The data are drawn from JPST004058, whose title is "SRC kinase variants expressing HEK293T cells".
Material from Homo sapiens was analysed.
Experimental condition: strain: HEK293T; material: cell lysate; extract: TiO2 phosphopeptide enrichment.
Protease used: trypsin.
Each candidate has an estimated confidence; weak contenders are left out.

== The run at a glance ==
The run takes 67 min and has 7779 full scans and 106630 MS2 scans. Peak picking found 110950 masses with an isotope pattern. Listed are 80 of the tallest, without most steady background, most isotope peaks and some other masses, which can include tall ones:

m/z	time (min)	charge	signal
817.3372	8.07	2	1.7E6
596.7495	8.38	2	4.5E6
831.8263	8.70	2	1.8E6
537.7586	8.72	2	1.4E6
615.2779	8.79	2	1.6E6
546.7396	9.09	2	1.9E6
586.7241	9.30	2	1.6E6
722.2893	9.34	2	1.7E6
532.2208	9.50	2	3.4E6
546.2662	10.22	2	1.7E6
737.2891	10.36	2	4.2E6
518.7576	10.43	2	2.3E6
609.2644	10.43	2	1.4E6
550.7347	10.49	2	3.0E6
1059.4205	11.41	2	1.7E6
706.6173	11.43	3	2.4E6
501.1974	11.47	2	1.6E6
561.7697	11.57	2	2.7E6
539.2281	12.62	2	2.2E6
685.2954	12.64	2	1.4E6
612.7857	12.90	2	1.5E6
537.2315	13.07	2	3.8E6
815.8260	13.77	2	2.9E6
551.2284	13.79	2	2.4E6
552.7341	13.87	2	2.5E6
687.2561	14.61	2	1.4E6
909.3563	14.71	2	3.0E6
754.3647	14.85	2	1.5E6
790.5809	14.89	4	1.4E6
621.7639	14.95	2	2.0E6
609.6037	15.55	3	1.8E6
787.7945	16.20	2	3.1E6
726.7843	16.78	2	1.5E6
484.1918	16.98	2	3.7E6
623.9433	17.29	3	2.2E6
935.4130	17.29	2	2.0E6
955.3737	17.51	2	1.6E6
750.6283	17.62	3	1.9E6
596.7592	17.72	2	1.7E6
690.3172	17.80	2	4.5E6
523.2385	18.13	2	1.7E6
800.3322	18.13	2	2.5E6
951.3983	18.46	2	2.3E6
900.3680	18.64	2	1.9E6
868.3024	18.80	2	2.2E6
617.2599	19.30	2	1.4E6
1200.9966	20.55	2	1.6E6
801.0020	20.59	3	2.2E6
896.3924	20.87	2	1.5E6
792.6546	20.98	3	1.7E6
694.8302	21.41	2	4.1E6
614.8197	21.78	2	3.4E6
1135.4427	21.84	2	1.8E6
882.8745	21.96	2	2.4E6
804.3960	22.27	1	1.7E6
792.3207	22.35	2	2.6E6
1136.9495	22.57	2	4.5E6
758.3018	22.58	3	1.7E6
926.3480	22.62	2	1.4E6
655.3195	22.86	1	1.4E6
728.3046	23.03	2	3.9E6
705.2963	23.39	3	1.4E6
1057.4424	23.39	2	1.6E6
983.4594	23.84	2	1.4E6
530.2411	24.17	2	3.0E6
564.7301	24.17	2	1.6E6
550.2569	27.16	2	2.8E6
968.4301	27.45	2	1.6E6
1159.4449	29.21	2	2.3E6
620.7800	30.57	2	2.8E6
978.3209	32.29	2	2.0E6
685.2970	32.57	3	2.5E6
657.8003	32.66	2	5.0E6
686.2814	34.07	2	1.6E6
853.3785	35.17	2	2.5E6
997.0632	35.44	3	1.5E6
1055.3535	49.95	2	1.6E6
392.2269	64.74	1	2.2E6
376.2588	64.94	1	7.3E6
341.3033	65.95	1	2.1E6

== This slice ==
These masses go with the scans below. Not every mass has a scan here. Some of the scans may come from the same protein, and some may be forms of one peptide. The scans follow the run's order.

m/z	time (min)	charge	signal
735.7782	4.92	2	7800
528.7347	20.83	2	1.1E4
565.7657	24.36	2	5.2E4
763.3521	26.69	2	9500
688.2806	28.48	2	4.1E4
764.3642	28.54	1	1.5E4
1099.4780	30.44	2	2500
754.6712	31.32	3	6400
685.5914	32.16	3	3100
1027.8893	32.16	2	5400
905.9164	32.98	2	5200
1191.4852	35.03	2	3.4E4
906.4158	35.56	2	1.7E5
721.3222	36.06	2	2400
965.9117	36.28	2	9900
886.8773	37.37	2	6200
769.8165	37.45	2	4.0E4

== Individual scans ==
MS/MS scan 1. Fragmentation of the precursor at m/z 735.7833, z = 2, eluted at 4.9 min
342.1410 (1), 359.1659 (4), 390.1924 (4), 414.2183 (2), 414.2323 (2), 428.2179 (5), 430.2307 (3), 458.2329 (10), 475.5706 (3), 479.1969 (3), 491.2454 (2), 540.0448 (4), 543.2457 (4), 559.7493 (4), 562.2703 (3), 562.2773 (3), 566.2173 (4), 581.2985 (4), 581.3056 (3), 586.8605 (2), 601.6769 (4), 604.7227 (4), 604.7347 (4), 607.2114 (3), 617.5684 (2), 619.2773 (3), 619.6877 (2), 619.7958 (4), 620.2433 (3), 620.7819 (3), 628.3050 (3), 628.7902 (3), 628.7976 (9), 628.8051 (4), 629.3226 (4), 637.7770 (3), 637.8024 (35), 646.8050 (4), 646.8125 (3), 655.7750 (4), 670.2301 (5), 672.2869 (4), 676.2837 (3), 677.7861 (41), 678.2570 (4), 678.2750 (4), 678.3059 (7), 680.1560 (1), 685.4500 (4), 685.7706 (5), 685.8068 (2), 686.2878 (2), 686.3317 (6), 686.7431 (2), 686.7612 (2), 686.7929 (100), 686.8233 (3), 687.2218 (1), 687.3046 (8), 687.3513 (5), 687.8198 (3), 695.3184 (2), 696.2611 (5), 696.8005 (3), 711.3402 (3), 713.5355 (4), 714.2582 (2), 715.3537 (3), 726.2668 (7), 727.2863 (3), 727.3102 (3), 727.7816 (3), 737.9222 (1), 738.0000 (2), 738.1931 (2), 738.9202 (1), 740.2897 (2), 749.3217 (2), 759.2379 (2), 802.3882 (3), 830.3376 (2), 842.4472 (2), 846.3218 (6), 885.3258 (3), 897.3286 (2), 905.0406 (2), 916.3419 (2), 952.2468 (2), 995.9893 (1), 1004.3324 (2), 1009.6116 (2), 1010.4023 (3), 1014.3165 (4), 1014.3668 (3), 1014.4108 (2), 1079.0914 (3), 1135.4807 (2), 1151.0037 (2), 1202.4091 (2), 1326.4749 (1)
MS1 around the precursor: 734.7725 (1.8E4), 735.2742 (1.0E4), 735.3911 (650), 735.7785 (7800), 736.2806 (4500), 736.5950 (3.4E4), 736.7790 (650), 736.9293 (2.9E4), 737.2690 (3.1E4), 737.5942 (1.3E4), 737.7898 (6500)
Assignments:
y4	491.2454
y7	846.3218
y11++	678.2570
b3	359.1659
b4	458.2329
y9-H3PO4	1014.4108
b3-NH3	342.1410
b6-H3PO4	628.3050
b9-H3PO4	1010.4023
prec-H3PO4++	686.7929
Proposed sequence: DSRVS(+79.97)TSS(+79.97)QESK
Estimated confidence: uncertain
Lower-ranked matches: DSRVS(+79.97)TS(+79.97)SQESK, outside chance; DSRVS(+79.97)TSSQES(+79.97)K, outside chance
Protein: Zinc finger CCCH domain-containing protein 14 (ZC3H14, Q6PJT7)

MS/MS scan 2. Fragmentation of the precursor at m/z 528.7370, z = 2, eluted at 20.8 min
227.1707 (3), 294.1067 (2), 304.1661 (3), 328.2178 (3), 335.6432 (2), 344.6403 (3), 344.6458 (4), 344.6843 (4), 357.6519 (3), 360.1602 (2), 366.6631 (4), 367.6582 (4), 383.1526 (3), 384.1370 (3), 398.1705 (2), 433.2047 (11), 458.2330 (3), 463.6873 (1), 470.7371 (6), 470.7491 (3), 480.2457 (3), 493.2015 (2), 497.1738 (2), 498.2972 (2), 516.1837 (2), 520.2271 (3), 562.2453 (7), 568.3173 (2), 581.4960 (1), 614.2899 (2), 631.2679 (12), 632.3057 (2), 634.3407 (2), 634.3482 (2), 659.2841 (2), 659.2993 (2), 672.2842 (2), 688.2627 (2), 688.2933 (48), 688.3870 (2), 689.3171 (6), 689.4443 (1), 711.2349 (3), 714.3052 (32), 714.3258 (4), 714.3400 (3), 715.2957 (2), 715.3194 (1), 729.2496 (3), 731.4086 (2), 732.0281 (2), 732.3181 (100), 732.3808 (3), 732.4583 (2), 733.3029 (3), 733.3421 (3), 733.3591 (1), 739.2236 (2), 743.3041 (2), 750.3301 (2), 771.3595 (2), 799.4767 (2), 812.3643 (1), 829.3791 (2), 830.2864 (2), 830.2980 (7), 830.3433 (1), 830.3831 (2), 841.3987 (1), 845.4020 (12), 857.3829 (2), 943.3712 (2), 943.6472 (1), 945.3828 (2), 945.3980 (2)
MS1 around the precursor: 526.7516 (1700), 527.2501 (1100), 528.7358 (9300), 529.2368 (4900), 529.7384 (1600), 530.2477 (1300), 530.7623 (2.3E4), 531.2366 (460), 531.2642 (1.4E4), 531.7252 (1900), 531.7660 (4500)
Assignments:
y2	304.1661
y3	433.2047
y4	562.2453
y5	729.2496
y6	830.2980
y7	943.3712
b3	328.2178
y5-H3PO4	631.2679
y5-H2O	711.2349
y6-H3PO4	732.3181
y6-H3PO4++	366.6631
y7-H3PO4	845.4020
y7-NH3++	463.6873
prec-NH3++	520.2271
Proposed sequence: LITS(+79.97)EEER
Estimated confidence: secure
Protein: TP53-binding protein 1 (TP53BP1, Q12888)

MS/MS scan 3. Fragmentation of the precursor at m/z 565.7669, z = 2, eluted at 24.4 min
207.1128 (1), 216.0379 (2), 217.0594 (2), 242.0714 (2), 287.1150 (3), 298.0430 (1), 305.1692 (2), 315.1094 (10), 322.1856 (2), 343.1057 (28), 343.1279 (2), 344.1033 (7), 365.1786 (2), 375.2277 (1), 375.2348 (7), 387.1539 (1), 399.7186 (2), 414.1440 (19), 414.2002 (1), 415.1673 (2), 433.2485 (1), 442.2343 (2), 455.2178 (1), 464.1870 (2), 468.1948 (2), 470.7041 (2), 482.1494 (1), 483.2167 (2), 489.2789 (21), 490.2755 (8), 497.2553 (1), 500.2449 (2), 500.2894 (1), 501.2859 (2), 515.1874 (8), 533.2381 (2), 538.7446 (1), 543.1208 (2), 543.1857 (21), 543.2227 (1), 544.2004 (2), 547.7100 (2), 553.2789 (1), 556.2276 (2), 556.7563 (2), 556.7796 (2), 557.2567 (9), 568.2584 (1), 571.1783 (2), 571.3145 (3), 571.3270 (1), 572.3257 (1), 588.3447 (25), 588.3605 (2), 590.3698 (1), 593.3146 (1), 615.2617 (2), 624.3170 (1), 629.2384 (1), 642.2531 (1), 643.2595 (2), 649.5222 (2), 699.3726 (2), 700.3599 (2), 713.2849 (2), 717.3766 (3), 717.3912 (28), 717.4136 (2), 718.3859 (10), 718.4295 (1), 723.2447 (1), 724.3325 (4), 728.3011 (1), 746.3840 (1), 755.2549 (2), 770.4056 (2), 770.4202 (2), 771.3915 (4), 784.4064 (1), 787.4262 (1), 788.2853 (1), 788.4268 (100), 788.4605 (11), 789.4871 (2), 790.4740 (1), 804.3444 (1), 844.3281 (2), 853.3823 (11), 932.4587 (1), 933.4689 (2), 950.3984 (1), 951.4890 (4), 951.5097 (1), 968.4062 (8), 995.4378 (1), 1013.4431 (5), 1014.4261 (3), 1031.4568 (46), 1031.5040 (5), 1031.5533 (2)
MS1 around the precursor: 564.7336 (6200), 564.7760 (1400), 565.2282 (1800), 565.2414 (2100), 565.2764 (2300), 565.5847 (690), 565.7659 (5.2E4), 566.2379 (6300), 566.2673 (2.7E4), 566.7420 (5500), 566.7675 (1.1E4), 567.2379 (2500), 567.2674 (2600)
Assignments:
y3	375.2348
y4	489.2789
y5	588.3447
y6	717.3912
y7	788.4268
y8	1031.4568
b2	343.1057
b3	414.1440
b4	543.1857
b5	642.2531
y5-NH3	571.3145
y6-H2O	699.3726
y6-NH3	700.3599
y7-H2O	770.4202
y8-H2O	1013.4431
y8-NH3	1014.4261
a2	315.1094
a4	515.1874
prec-H2O++	556.7563
prec-NH3++	557.2567
internal AEVN	414.2002
Proposed sequence: VY(+79.97)AEVNSLR
Estimated confidence: secure
Protein: Casein kinase II subunit alpha' (CSNK2A2, P19784)

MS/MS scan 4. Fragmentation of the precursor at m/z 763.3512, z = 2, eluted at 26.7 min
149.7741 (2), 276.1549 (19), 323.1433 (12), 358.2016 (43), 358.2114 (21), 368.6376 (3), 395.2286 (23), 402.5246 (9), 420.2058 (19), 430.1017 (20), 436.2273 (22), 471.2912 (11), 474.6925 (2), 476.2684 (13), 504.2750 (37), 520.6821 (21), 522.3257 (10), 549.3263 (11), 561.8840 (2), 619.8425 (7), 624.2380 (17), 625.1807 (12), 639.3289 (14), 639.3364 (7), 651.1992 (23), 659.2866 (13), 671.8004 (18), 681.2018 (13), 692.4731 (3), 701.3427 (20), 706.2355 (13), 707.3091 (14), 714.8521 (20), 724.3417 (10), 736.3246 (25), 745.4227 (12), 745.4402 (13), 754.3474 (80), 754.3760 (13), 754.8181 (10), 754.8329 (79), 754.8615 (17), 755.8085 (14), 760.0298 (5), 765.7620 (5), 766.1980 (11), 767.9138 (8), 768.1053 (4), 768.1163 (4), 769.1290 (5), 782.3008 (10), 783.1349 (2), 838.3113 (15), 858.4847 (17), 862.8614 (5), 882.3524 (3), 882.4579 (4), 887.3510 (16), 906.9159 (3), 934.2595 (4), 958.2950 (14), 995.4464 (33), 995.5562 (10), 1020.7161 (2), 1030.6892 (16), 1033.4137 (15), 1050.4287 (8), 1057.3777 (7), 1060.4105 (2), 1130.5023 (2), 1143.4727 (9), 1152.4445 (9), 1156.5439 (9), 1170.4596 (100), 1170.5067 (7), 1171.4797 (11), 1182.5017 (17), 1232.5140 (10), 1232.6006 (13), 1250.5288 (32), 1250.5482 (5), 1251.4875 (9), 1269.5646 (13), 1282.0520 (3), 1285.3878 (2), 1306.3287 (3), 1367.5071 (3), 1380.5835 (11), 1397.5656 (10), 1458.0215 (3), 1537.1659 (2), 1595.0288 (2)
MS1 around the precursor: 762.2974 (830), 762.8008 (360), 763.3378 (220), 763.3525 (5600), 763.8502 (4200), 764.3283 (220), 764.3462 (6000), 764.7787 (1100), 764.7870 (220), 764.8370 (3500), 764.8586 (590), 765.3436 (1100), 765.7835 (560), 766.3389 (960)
Assignments:
y2	276.1549
y4	476.2684
y5	639.3364
y6	882.3524
y7	995.4464
y11	1397.5656
b7	887.3510
b8	1050.4287
b10	1250.5288
b10-H2O	1232.5140
prec-H2O++	754.3474
prec-NH3++	754.8329
Proposed sequence: KESGELY(+79.97)YSIEK
Estimated confidence: probable
Protein: TP53-binding protein 1 (TP53BP1, Q12888)

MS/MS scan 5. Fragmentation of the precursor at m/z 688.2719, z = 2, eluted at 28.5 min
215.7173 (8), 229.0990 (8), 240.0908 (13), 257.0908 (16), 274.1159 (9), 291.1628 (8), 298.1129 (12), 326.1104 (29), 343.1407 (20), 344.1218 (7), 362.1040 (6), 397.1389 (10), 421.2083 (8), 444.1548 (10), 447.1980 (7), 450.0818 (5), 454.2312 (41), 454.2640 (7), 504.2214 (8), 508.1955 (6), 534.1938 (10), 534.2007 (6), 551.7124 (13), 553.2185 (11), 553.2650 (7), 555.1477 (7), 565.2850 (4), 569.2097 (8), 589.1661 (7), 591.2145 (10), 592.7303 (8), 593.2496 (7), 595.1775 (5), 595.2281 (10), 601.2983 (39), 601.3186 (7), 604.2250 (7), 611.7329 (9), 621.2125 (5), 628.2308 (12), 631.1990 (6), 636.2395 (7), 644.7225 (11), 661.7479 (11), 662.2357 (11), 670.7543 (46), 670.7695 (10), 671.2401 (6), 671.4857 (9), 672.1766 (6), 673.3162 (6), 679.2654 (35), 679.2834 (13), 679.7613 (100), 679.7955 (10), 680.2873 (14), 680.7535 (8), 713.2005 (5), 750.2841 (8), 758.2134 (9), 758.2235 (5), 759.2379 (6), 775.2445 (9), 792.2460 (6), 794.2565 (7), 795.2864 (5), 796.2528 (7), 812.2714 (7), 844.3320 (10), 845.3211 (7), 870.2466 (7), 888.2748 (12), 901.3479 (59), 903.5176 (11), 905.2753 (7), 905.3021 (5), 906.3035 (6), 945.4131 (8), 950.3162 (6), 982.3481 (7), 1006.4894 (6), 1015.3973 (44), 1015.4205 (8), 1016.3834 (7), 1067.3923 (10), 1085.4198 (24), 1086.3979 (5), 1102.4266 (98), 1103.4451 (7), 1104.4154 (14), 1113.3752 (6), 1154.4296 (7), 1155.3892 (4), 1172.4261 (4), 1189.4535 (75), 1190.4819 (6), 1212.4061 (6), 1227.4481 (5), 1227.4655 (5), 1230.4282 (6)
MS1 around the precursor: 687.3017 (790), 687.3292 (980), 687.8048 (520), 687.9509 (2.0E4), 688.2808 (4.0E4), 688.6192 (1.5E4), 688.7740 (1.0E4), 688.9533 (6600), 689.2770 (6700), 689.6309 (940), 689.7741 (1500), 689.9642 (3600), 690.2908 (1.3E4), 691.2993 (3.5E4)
Assignments:
y3	291.1628
y4	454.2312
y5	601.2983
y6	844.3320
y7	901.3479
y8	1015.3973
y8++	508.1955
y9	1102.4266
y9++	551.7124
y10	1189.4535
y10++	595.2281
b2	274.1159
b6	775.2445
b9	1172.4261
b3-H2O	343.1407
b6-NH3	758.2134
b7-NH3	905.2753
b9-NH3	1155.3892
b10-NH3	1212.4061
prec-H2O++	679.2654
prec-NH3++	679.7613
Proposed sequence: WSSNGY(+79.97)FYSGK
Estimated confidence: secure
Protein: TP53-binding protein 1 (TP53BP1, Q12888)

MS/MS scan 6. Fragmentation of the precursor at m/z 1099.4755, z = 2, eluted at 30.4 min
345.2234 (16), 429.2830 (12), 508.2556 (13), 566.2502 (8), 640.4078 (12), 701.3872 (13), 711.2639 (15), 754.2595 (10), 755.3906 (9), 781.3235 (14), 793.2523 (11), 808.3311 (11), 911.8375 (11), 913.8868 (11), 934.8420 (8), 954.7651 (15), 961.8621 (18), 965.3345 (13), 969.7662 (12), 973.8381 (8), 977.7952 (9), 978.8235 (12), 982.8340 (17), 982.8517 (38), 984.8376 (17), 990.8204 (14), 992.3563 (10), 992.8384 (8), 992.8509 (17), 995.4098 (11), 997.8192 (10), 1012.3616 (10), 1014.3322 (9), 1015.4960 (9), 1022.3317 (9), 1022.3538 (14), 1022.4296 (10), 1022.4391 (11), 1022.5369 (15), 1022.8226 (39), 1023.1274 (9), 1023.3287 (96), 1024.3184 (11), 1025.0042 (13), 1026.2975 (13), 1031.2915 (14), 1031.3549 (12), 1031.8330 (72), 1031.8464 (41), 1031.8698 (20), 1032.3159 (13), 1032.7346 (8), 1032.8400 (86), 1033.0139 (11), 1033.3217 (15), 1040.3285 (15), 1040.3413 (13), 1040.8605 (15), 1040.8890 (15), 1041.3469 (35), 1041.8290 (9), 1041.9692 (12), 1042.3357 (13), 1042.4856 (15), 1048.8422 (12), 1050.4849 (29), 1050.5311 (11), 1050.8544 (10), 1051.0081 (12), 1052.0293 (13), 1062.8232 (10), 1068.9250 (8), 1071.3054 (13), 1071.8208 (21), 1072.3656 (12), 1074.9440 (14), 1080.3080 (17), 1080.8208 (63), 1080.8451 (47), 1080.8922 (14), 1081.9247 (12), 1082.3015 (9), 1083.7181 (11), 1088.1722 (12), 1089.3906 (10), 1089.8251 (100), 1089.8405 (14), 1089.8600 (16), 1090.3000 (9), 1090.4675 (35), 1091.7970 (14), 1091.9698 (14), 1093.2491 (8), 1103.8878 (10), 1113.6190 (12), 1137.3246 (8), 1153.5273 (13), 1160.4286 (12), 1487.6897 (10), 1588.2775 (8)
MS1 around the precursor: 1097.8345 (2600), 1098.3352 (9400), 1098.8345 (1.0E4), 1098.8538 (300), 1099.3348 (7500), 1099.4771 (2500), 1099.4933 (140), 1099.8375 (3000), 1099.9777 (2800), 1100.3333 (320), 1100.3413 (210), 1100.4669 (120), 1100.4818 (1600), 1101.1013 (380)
Assignments:
y3	345.2234
y7	701.3872
y14	1487.6897
y17++	913.8868
b7	711.2639
b8	808.3311
prec-H3PO4++	1050.4849
prec-H2O++	1090.4675
Proposed sequence: GVSQTGT(+79.97)PVC(+57.02)EEDGDAGLGIR
Estimated confidence: uncertain
Lower-ranked matches: GVSQT(+79.97)GTPVC(+57.02)EEDGDAGLGIR, outside chance; GVS(+79.97)QTGTPVC(+57.02)EEDGDAGLGIR, outside chance
Protein: TP53-binding protein 1 (TP53BP1, Q12888)

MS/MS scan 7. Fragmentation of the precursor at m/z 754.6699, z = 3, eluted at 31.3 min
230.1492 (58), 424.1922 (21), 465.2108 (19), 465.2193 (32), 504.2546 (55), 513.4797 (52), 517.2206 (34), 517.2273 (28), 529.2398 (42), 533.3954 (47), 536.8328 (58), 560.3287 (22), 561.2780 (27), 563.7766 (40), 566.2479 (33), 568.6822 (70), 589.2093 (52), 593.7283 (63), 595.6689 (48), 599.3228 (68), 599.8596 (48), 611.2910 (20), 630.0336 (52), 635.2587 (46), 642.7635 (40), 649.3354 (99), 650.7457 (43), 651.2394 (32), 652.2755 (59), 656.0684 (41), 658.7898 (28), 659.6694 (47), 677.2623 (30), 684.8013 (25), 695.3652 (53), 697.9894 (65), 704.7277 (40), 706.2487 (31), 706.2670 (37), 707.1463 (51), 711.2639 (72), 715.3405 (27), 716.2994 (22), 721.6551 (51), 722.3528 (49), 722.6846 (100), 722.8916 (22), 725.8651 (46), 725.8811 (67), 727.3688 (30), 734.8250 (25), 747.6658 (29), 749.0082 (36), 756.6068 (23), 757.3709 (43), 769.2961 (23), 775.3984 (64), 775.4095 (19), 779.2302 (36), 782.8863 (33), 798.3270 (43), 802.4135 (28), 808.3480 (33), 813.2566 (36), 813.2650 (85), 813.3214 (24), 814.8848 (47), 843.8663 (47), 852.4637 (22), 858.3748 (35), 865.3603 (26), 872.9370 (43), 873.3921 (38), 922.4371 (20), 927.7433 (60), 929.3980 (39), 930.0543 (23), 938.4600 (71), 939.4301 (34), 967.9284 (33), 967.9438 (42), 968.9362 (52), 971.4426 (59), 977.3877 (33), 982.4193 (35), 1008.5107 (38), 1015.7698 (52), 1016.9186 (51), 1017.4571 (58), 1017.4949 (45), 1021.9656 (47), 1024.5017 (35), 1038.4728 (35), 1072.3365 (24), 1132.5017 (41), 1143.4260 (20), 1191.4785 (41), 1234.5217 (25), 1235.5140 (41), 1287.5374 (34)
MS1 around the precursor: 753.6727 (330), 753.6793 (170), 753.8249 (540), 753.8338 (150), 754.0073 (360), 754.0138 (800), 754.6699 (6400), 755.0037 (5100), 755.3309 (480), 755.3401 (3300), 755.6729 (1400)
Assignments:
y4	465.2108
y6	649.3354
y14++	782.8863
y15++	873.3921
y18++	1016.9186
b2	230.1492
b5	517.2273
b7	813.2650
b11++	650.7457
y17-H3PO4++	939.4301
y18-H3PO4++	967.9438
b14-H2O++	798.3270
b15-H3PO4++	814.8848
prec-NH3+++	749.0082
Proposed sequence: TKGDDT(+79.97)DTRDDISILATGC(+57.02)K
Estimated confidence: favoured
Lower-ranked matches: TKGDDTDTRDDIS(+79.97)ILATGC(+57.02)K, outside chance
Protein: TP53-binding protein 1 (TP53BP1, Q12888)

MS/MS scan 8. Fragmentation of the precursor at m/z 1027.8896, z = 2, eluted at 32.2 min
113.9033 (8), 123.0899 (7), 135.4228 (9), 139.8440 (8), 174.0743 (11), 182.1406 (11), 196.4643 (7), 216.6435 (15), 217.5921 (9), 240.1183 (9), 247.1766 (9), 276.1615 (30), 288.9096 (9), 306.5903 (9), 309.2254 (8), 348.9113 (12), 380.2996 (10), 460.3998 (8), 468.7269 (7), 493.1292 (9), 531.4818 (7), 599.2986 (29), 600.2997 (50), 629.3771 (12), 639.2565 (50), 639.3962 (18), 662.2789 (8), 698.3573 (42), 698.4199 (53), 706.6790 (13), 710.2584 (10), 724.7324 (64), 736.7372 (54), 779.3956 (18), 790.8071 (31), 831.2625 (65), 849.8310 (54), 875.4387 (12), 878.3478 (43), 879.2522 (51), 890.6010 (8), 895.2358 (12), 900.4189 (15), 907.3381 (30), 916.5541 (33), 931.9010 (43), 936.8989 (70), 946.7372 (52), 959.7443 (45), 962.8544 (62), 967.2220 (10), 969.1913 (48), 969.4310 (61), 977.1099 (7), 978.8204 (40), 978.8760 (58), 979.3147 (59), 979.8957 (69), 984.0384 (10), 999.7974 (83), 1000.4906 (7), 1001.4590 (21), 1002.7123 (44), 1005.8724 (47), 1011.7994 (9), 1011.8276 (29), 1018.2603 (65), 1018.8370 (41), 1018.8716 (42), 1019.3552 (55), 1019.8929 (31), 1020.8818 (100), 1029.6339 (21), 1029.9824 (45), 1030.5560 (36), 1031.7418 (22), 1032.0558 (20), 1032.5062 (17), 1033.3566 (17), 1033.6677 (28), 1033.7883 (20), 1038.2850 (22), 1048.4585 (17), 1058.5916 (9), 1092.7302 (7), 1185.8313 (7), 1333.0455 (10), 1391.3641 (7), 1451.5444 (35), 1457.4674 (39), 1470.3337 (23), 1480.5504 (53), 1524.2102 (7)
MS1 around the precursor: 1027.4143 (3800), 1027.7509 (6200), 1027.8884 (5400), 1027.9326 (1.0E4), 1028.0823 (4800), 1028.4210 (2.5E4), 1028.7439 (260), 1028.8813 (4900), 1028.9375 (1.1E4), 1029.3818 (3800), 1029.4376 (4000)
Assignments:
y2	276.1615
y5	599.2986
y6	698.3573
b6	879.2522
prec-H2O++	1018.8716
prec-NH3++	1019.3552
Proposed sequence: NQDYY(+79.97)DMESMVHADTR
Estimated confidence: uncertain
Lower-ranked matches: NQDY(+79.97)YDMESMVHADTR, uncertain
Protein: a variant or close relative of Zinc finger CCCH domain-containing protein 14 (ZC3H14, Q6PJT7)

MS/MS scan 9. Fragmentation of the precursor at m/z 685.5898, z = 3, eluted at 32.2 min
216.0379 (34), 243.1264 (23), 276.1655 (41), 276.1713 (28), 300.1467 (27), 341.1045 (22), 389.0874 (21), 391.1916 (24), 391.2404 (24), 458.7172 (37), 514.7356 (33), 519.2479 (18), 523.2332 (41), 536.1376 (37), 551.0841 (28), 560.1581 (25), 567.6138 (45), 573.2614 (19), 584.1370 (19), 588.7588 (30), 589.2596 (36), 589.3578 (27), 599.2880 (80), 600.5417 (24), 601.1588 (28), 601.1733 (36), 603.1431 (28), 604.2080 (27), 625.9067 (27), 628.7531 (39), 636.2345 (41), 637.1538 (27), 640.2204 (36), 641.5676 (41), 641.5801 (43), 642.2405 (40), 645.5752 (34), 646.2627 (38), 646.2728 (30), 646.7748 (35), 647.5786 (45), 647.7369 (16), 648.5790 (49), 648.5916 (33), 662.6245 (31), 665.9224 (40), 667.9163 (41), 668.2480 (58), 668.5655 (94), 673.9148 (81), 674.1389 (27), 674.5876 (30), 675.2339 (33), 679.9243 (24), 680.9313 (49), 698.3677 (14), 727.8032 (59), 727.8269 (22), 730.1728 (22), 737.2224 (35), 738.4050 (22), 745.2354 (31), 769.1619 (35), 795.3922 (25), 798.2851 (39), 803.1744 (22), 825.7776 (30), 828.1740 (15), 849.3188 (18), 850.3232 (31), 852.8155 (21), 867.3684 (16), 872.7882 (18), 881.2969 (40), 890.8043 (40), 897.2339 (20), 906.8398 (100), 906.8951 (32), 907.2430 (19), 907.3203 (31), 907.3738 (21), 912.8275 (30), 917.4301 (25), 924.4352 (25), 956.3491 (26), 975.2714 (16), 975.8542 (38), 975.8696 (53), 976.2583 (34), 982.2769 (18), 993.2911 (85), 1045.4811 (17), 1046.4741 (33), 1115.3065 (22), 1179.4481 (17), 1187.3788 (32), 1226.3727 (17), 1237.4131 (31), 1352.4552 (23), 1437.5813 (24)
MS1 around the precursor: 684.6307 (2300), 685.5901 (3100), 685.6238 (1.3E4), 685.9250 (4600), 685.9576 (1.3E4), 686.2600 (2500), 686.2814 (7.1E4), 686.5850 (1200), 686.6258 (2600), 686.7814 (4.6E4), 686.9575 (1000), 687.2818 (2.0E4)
Assignments:
y2	276.1655
y3	391.1916
y5	599.2880
y5++	300.1467
y8++	458.7172
y9	1045.4811
y9++	523.2332
y10++	588.7588
y11++	646.2728
y12++	727.8032
y13++	849.3188
y14++	906.8398
y15+++	647.5786
b4	601.1588
b9	1226.3727
y12-NH3	1437.5813
b3-NH3	341.1045
b4-NH3	584.1370
b14-H2O++	881.2969
prec-NH3+++	679.9243
internal DY(+79.97)YD	637.1538
y10++ iso1	589.2596
y11++ iso1	646.7748
Proposed sequence: NQDY(+79.97)YDMESMVHADTR
Estimated confidence: secure
Protein: a variant or close relative of Zinc finger CCCH domain-containing protein 14 (ZC3H14, Q6PJT7)

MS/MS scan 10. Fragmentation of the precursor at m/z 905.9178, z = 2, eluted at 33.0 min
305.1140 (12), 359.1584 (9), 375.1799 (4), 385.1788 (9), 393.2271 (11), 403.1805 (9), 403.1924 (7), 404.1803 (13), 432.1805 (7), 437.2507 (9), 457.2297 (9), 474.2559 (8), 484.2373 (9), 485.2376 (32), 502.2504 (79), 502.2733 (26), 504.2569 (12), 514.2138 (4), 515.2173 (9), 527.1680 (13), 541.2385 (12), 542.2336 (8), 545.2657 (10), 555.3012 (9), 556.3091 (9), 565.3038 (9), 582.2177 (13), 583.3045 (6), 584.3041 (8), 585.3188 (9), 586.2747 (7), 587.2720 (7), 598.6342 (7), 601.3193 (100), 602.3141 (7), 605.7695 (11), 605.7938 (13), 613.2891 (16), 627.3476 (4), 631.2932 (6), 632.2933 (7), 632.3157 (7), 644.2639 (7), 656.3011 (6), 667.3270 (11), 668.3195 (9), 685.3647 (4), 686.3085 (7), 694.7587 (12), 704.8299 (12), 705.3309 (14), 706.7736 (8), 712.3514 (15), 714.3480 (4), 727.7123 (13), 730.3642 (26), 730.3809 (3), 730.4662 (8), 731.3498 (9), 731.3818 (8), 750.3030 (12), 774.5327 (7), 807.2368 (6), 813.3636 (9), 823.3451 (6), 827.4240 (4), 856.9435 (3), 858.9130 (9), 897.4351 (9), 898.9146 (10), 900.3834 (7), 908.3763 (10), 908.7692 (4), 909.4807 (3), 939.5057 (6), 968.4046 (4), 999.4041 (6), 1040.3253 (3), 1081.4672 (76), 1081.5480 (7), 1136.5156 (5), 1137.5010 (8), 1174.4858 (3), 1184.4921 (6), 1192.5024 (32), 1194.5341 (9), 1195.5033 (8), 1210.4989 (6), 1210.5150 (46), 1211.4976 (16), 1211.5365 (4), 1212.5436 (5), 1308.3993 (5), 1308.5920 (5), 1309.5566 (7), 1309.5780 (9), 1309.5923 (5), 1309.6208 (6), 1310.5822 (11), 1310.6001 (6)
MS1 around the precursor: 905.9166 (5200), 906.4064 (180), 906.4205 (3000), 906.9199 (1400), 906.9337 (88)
Assignments:
y5	556.3091
y6	627.3476
y9	1081.4672
y9++	541.2385
y10	1210.5150
y10++	605.7695
y11	1309.5780
y12++	704.8299
b4	403.1805
b5	502.2504
b6	601.3193
b7	730.3642
b8	827.4240
b10	1184.4921
y4-H2O	437.2507
y10-H2O	1192.5024
b4-H2O	385.1788
b5-H2O	484.2373
b6-H2O	583.3045
b7-H2O	712.3514
a5	474.2559
y12++ iso1	705.3309
y11 iso1	1310.5822
Proposed sequence: VSDTVVEPY(+79.97)NATLSVH
Estimated confidence: probable
Protein: Tubulin beta-4B chain (TUBB4B, P68371) (or a close relative)

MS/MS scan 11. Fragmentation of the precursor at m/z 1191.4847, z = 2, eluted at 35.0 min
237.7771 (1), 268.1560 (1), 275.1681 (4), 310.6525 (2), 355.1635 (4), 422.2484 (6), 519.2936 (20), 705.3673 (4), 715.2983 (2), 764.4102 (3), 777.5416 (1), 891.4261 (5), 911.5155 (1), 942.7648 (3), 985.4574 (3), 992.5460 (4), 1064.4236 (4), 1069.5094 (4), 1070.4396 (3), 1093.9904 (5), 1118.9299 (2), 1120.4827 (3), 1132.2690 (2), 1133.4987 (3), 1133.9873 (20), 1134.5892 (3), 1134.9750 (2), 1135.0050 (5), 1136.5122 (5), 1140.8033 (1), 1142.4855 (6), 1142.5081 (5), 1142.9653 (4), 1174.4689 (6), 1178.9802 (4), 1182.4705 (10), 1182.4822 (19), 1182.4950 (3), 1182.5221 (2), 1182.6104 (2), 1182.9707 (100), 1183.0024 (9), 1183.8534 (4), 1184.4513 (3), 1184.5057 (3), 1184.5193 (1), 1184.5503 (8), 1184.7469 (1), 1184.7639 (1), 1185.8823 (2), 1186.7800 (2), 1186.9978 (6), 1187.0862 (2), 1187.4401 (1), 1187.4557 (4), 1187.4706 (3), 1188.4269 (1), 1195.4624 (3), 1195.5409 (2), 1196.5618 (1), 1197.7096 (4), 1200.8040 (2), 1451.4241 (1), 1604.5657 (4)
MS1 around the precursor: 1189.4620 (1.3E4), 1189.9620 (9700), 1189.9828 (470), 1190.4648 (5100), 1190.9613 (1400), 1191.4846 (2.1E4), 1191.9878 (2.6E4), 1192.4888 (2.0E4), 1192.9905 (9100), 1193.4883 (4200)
Assignments:
y2	275.1681
y4	519.2936
y6	705.3673
y8	891.4261
y10	1187.4557
b6	715.2983
y19-NH3++	1118.9299
b3-NH3	355.1635
b9-H2O	1064.4236
prec-H3PO4++	1142.4855
prec-H2O++	1182.4822
prec-NH3++	1182.9707
Proposed sequence: QDKPMDTS(+79.97)VLS(+79.97)EEGGEPFQK
Estimated confidence: uncertain
Lower-ranked matches: QDKPMDT(+79.97)SVLS(+79.97)EEGGEPFQK, uncertain; QDKPMDT(+79.97)S(+79.97)VLSEEGGEPFQK, outside chance
Protein: TP53-binding protein 1 (TP53BP1, Q12888)

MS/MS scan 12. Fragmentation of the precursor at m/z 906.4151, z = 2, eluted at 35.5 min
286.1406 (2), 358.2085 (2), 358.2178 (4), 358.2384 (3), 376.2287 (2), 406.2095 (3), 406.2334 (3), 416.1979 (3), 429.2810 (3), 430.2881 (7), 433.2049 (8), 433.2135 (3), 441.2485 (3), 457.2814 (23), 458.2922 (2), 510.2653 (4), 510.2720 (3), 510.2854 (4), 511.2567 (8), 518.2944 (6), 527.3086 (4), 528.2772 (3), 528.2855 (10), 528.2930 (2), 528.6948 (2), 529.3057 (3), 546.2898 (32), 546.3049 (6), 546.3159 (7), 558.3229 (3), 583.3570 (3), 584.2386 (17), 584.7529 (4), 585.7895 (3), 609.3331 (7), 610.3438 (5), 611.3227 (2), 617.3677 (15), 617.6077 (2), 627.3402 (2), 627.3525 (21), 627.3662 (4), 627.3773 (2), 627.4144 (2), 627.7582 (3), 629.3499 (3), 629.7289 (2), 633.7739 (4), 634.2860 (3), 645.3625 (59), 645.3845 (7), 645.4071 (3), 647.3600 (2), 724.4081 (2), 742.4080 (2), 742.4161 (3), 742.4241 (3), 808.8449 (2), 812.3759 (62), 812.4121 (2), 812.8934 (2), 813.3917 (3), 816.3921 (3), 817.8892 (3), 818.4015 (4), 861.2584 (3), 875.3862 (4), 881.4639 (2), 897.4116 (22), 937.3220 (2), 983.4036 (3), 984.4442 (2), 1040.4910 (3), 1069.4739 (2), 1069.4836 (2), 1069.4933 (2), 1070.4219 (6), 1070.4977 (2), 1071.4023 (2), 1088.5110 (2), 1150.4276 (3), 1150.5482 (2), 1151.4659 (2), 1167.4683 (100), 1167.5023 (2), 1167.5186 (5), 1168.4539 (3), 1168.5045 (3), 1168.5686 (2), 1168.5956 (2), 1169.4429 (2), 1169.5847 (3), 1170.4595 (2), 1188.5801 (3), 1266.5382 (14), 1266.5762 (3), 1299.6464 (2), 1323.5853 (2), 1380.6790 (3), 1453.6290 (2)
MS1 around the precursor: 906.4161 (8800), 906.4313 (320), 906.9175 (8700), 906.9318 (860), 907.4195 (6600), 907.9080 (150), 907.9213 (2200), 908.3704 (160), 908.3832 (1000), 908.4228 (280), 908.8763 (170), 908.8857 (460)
Assignments:
y7	816.3921
y9	1070.4219
y10	1167.4683
y10++	584.2386
y11	1266.5382
y11++	633.7739
y14++	812.3759
b3	286.1406
b4	433.2049
b5	546.2898
b6	645.3625
b7	742.4161
b12	1323.5853
y10-H3PO4	1069.4933
y11-H3PO4	1168.5686
b5-H2O	528.2855
b6-H2O	627.3525
b7-H2O	724.4081
a5	518.2944
a6	617.3677
prec-H2O++	897.4116
internal PFIV	457.2814
y10-H3PO4 iso1	1070.4977
Proposed sequence: STPFIVPSS(+79.97)PTEQEGR
Estimated confidence: favoured
Lower-ranked matches: STPFIVPS(+79.97)SPTEQEGR, outside chance
Protein: TP53-binding protein 1 (TP53BP1, Q12888)

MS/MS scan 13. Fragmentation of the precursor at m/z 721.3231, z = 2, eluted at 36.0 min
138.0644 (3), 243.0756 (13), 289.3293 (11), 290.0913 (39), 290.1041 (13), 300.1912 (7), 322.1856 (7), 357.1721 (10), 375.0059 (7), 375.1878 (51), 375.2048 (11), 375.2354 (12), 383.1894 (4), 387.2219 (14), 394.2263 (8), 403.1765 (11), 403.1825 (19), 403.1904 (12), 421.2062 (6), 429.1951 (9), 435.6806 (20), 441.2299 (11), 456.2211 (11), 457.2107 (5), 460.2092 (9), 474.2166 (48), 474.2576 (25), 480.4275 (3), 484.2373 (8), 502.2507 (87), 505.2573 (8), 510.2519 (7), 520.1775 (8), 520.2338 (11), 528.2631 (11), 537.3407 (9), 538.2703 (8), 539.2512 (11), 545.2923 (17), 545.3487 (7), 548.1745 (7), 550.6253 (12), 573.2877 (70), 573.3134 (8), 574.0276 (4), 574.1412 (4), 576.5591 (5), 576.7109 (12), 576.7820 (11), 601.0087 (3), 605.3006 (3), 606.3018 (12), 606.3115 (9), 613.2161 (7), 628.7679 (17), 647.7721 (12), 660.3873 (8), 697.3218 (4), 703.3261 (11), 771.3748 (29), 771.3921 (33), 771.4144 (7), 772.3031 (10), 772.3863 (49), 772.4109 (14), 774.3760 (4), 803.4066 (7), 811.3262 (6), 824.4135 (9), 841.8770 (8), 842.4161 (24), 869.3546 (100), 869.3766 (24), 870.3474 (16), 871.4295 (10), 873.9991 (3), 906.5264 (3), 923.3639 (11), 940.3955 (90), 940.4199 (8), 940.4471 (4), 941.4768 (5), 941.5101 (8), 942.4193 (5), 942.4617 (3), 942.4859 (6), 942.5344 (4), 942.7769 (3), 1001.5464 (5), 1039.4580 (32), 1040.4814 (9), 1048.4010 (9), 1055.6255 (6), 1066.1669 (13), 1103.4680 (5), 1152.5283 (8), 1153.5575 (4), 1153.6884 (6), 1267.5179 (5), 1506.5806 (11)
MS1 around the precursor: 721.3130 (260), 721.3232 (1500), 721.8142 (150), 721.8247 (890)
Assignments:
y2	322.1856
y5	605.3006
y6	772.3031
y7	869.3546
y8	940.3955
y9	1039.4580
y9++	520.2338
y10	1152.5283
y10++	576.7820
b4	403.1825
b5	502.2507
b6	573.2877
b12	1267.5179
y7-H3PO4	771.3748
y8-H3PO4	842.4161
y8-NH3	923.3639
y9-H3PO4	941.4768
b5-H2O	484.2373
a4	375.1878
a5	474.2576
a6	545.2923
internal PS(+79.97)PDA	548.1745
Proposed sequence: SSDLVAPS(+79.97)PDAFR
Estimated confidence: secure
Protein: TP53-binding protein 1 (TP53BP1, Q12888)

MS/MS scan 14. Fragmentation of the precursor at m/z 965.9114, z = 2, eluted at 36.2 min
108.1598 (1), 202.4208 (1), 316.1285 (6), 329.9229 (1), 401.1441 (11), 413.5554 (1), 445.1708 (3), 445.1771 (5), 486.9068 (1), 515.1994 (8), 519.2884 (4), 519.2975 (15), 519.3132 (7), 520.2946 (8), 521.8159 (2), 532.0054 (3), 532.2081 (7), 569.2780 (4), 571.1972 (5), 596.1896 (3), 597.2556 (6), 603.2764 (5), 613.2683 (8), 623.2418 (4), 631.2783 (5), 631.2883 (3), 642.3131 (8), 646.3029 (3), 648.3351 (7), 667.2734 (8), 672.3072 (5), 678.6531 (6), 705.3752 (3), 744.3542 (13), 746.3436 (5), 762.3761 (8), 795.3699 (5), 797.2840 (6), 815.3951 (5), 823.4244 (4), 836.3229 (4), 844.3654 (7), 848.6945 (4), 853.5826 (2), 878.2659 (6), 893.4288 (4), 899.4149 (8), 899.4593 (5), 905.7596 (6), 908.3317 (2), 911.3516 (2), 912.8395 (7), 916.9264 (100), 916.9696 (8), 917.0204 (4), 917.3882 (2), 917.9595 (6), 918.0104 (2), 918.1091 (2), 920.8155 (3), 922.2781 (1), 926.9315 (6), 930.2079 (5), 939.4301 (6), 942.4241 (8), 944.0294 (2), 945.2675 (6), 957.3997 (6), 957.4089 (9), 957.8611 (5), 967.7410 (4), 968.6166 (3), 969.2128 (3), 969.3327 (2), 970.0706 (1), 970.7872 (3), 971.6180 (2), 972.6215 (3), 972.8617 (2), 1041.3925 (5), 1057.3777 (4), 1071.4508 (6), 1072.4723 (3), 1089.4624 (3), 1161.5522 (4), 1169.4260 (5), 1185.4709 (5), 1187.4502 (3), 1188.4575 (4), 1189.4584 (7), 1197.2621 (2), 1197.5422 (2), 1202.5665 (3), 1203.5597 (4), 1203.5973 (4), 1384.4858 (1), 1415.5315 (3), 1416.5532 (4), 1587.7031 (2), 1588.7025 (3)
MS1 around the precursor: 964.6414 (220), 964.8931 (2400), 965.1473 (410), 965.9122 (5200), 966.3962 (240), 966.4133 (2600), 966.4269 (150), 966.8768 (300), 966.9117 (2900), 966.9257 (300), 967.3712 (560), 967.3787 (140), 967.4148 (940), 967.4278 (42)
Assignments:
y4	519.2884
y5	648.3351
y7	762.3761
y10	1187.4502
y14	1587.7031
y16++	917.3882
b4	445.1771
b5	532.2081
b6	631.2783
b7	744.3542
b8	911.3516
b10	1169.4260
y11-H3PO4	1202.5665
b6-H2O	613.2683
b9-H3PO4	942.4241
b10-H3PO4	1071.4508
a3	316.1285
a6	603.2764
prec-H3PO4++	916.9264
prec-NH3++	957.3997
y10 iso1	1188.4575
y11-H3PO4 iso1	1203.5597
Proposed sequence: PMDTSVLS(+79.97)EEGGEPFQK
Estimated confidence: secure
Protein: TP53-binding protein 1 (TP53BP1, Q12888)

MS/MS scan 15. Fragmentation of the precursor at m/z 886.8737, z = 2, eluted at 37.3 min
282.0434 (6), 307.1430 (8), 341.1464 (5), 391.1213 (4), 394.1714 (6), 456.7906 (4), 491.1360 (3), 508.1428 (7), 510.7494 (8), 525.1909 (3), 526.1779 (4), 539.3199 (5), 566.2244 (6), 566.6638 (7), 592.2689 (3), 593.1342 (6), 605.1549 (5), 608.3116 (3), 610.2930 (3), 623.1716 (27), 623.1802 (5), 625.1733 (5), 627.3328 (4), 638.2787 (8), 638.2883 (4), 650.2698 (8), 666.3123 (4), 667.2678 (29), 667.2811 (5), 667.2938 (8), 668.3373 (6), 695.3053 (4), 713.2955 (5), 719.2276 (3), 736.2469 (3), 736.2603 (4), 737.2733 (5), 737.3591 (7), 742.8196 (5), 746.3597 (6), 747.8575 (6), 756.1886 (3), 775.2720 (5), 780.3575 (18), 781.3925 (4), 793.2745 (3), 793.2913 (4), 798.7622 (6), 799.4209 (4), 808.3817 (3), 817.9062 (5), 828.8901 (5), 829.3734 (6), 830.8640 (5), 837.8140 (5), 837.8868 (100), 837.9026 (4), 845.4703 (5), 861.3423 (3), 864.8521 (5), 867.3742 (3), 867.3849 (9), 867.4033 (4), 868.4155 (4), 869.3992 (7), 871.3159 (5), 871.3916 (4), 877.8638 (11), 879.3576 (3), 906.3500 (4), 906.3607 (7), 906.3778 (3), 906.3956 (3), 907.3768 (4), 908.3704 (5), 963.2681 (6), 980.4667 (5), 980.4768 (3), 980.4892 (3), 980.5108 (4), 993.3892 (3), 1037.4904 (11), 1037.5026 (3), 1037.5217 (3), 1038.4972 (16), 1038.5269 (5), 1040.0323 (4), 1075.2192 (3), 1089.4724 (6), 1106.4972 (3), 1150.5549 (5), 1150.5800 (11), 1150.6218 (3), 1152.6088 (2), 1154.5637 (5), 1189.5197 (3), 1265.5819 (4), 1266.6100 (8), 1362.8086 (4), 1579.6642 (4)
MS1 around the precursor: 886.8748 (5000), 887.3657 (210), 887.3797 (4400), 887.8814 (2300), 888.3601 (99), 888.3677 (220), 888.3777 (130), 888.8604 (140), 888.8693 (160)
Assignments:
y2	307.1430
y3	394.1714
y5	566.2244
y6	667.2678
y7	780.3575
y8	867.3849
y9	980.4667
y10	1037.4904
y11	1150.5800
y12	1265.5819
y14++	746.3597
b2	282.0434
b4	508.1428
b5	623.1716
b6	736.2603
b7	793.2745
b8	906.3607
b9	993.3892
b10	1106.4972
y14-H2O++	737.3591
b5-H3PO4	525.1909
b5-H2O	605.1549
b6-H3PO4	638.2787
b6-NH3	719.2276
b7-H3PO4	695.3053
b7-H2O	775.2720
b8-H3PO4	808.3817
b11-H2O	1189.5197
prec-H3PO4++	837.8868
prec-H2O++	877.8638
Proposed sequence: NS(+79.97)PEDLGLSLTGDSC(+57.02)K
Estimated confidence: secure
Protein: TP53-binding protein 1 (TP53BP1, Q12888)

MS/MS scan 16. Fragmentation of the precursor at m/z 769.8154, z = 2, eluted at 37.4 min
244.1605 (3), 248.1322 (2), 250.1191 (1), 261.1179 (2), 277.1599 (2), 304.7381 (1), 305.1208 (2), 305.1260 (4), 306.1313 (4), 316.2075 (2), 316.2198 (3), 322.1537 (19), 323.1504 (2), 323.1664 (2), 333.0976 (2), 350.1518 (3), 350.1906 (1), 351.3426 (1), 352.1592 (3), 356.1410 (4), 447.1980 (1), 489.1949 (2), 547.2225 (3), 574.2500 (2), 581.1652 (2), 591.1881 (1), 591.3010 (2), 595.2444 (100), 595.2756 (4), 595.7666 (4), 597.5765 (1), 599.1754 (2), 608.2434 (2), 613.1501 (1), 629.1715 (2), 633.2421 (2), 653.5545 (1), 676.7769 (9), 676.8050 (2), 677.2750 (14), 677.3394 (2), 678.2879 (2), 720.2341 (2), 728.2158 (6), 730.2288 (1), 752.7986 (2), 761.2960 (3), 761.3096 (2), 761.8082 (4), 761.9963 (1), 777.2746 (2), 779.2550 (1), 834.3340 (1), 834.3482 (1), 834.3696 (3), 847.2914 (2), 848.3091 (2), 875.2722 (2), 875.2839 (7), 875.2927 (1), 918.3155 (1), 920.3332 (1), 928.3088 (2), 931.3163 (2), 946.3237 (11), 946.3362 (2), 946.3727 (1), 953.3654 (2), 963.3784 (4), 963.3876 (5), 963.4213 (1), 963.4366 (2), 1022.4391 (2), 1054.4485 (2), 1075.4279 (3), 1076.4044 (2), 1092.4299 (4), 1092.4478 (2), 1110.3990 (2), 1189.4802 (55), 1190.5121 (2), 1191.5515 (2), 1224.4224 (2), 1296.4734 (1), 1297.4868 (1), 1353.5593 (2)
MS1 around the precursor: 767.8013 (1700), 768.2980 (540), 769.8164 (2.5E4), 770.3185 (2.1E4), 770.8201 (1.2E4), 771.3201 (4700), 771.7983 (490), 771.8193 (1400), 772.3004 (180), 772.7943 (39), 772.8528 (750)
Assignments:
y6	834.3482
y7	963.3876
y8	1092.4299
y9	1189.4802
y9++	595.2444
y10++	676.7769
b2	350.1518
b3	447.1980
b8	1224.4224
y7-NH3	946.3727
a2	322.1537
prec-NH3++	761.2960
internal Y(+79.97)EFA	591.1881
internal PEEY(+79.97)	599.1754
internal PEEY(+79.97)E	728.2158
internal PEEY(+79.97)EF	875.2839
y10++ iso1	677.2750
Proposed sequence: WYPEEY(+79.97)EFAPK
Estimated confidence: secure
Protein: Oligoribonuclease, mitochondrial (REXO2, Q9Y3B8)

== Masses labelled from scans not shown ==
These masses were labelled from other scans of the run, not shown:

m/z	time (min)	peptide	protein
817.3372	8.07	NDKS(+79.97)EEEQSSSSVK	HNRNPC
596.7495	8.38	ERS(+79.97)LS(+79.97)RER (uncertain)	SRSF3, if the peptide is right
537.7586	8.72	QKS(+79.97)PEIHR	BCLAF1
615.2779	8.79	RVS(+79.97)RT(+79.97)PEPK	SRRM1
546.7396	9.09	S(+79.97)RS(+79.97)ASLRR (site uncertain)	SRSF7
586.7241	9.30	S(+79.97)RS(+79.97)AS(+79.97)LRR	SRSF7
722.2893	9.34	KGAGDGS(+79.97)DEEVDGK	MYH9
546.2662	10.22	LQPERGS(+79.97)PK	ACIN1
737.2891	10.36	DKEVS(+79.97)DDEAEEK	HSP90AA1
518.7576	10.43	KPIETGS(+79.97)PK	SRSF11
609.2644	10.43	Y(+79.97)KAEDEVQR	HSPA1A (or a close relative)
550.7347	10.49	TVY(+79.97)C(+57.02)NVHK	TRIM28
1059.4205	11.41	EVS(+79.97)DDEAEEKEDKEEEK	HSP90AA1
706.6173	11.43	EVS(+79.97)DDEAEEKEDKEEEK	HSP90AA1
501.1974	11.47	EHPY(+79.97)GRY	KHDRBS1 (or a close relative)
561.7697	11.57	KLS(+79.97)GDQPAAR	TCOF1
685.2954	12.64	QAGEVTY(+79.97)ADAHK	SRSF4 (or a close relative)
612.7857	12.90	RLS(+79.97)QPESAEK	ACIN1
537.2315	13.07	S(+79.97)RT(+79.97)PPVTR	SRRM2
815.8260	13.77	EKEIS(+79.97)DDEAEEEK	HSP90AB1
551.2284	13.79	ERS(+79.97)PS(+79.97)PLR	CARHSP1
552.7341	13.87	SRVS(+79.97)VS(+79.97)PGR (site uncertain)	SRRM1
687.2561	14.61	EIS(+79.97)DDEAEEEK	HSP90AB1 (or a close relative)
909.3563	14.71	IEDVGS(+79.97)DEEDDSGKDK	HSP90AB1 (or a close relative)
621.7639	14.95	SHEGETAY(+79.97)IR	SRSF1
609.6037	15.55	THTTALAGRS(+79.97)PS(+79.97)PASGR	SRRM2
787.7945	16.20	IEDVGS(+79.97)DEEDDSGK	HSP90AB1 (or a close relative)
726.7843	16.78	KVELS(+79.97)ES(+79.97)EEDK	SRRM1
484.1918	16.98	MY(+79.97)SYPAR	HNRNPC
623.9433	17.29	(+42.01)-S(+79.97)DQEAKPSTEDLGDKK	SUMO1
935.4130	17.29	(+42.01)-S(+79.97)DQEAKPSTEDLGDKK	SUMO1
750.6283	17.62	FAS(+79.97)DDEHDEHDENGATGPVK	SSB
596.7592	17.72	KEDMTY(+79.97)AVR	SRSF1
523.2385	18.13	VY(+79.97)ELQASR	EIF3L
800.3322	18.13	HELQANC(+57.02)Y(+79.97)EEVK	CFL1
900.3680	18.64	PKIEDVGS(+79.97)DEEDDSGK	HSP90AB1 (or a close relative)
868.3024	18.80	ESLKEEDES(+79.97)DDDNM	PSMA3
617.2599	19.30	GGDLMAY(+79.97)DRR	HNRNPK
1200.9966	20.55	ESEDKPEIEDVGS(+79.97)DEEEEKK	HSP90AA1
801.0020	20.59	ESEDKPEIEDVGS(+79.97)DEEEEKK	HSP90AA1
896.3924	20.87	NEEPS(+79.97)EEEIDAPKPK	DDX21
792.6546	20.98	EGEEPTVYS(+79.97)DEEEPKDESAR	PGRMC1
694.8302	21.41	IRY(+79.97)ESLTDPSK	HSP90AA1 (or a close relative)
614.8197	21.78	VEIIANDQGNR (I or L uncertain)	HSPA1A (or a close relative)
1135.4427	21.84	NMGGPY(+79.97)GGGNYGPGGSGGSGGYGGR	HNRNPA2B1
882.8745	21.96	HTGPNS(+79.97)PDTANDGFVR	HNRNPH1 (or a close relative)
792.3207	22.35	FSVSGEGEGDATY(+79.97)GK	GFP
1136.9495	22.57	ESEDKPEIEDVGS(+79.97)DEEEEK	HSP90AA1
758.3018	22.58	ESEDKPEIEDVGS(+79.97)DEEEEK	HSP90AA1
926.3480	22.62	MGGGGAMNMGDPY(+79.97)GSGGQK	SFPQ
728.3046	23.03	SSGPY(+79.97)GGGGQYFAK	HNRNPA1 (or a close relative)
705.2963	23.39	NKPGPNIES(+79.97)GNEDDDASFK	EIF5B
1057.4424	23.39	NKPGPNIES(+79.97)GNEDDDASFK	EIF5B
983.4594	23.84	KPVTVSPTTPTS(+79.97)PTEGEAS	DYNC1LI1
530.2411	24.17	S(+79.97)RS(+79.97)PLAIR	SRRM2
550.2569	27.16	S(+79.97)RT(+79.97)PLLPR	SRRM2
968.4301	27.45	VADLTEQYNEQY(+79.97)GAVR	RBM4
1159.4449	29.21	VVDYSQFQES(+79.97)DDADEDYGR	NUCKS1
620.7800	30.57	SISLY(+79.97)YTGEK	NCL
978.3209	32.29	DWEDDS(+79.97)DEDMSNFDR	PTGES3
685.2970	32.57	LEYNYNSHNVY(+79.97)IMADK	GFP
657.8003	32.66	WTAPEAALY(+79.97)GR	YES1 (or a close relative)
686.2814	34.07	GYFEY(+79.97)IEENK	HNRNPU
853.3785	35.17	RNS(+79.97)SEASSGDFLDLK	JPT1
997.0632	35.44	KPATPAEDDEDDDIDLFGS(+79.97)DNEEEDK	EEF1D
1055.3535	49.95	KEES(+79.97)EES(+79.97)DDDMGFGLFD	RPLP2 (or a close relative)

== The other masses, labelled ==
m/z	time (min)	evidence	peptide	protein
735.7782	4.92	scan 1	DSRVS(+79.97)TSS(+79.97)QESK (site uncertain)	ZC3H14
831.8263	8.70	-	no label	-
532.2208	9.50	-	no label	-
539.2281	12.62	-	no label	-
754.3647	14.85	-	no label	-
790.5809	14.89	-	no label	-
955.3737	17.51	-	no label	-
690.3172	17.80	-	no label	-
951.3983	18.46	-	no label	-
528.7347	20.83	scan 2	LITS(+79.97)EEER	TP53BP1
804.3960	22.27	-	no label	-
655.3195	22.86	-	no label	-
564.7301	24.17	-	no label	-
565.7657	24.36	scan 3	VY(+79.97)AEVNSLR	CSNK2A2
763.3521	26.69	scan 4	KESGELY(+79.97)YSIEK	TP53BP1
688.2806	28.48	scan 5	WSSNGY(+79.97)FYSGK	TP53BP1
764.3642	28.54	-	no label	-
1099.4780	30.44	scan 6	GVSQTGT(+79.97)PVC(+57.02)EEDGDAGLGIR (site uncertain)	TP53BP1
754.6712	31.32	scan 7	TKGDDT(+79.97)DTRDDISILATGC(+57.02)K (site uncertain)	TP53BP1
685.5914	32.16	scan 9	NQDY(+79.97)YDMESMVHADTR	a variant or close relative of ZC3H14
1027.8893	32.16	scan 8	NQDYY(+79.97)DMESMVHADTR (site uncertain)	a variant or close relative of ZC3H14
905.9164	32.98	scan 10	VSDTVVEPY(+79.97)NATLSVH	TUBB4B (or a close relative)
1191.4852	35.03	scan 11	QDKPMDTS(+79.97)VLS(+79.97)EEGGEPFQK (site uncertain)	TP53BP1
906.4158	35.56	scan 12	STPFIVPSS(+79.97)PTEQEGR (site uncertain)	TP53BP1
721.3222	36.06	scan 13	SSDLVAPS(+79.97)PDAFR	TP53BP1
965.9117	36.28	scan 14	PMDTSVLS(+79.97)EEGGEPFQK	TP53BP1
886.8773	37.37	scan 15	NS(+79.97)PEDLGLSLTGDSC(+57.02)K	TP53BP1
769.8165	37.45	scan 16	WYPEEY(+79.97)EFAPK	REXO2
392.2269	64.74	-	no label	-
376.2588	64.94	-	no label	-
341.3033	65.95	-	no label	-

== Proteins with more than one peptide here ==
- Scans 1, 8 and 9: 2 peptides of Zinc finger CCCH domain-containing protein 14 (ZC3H14, Q6PJT7) or of its close relatives.
- Scans 2, 4, 5, 6, 7, 11, 12, 13, 14 and 15: 10 peptides of TP53-binding protein 1 (TP53BP1, Q12888). These scans cover residues 359-407, 499-514, 586-605, 1366-1386, 1495-1505, 1563-1574 and 1670-1677 of its 1972 residues.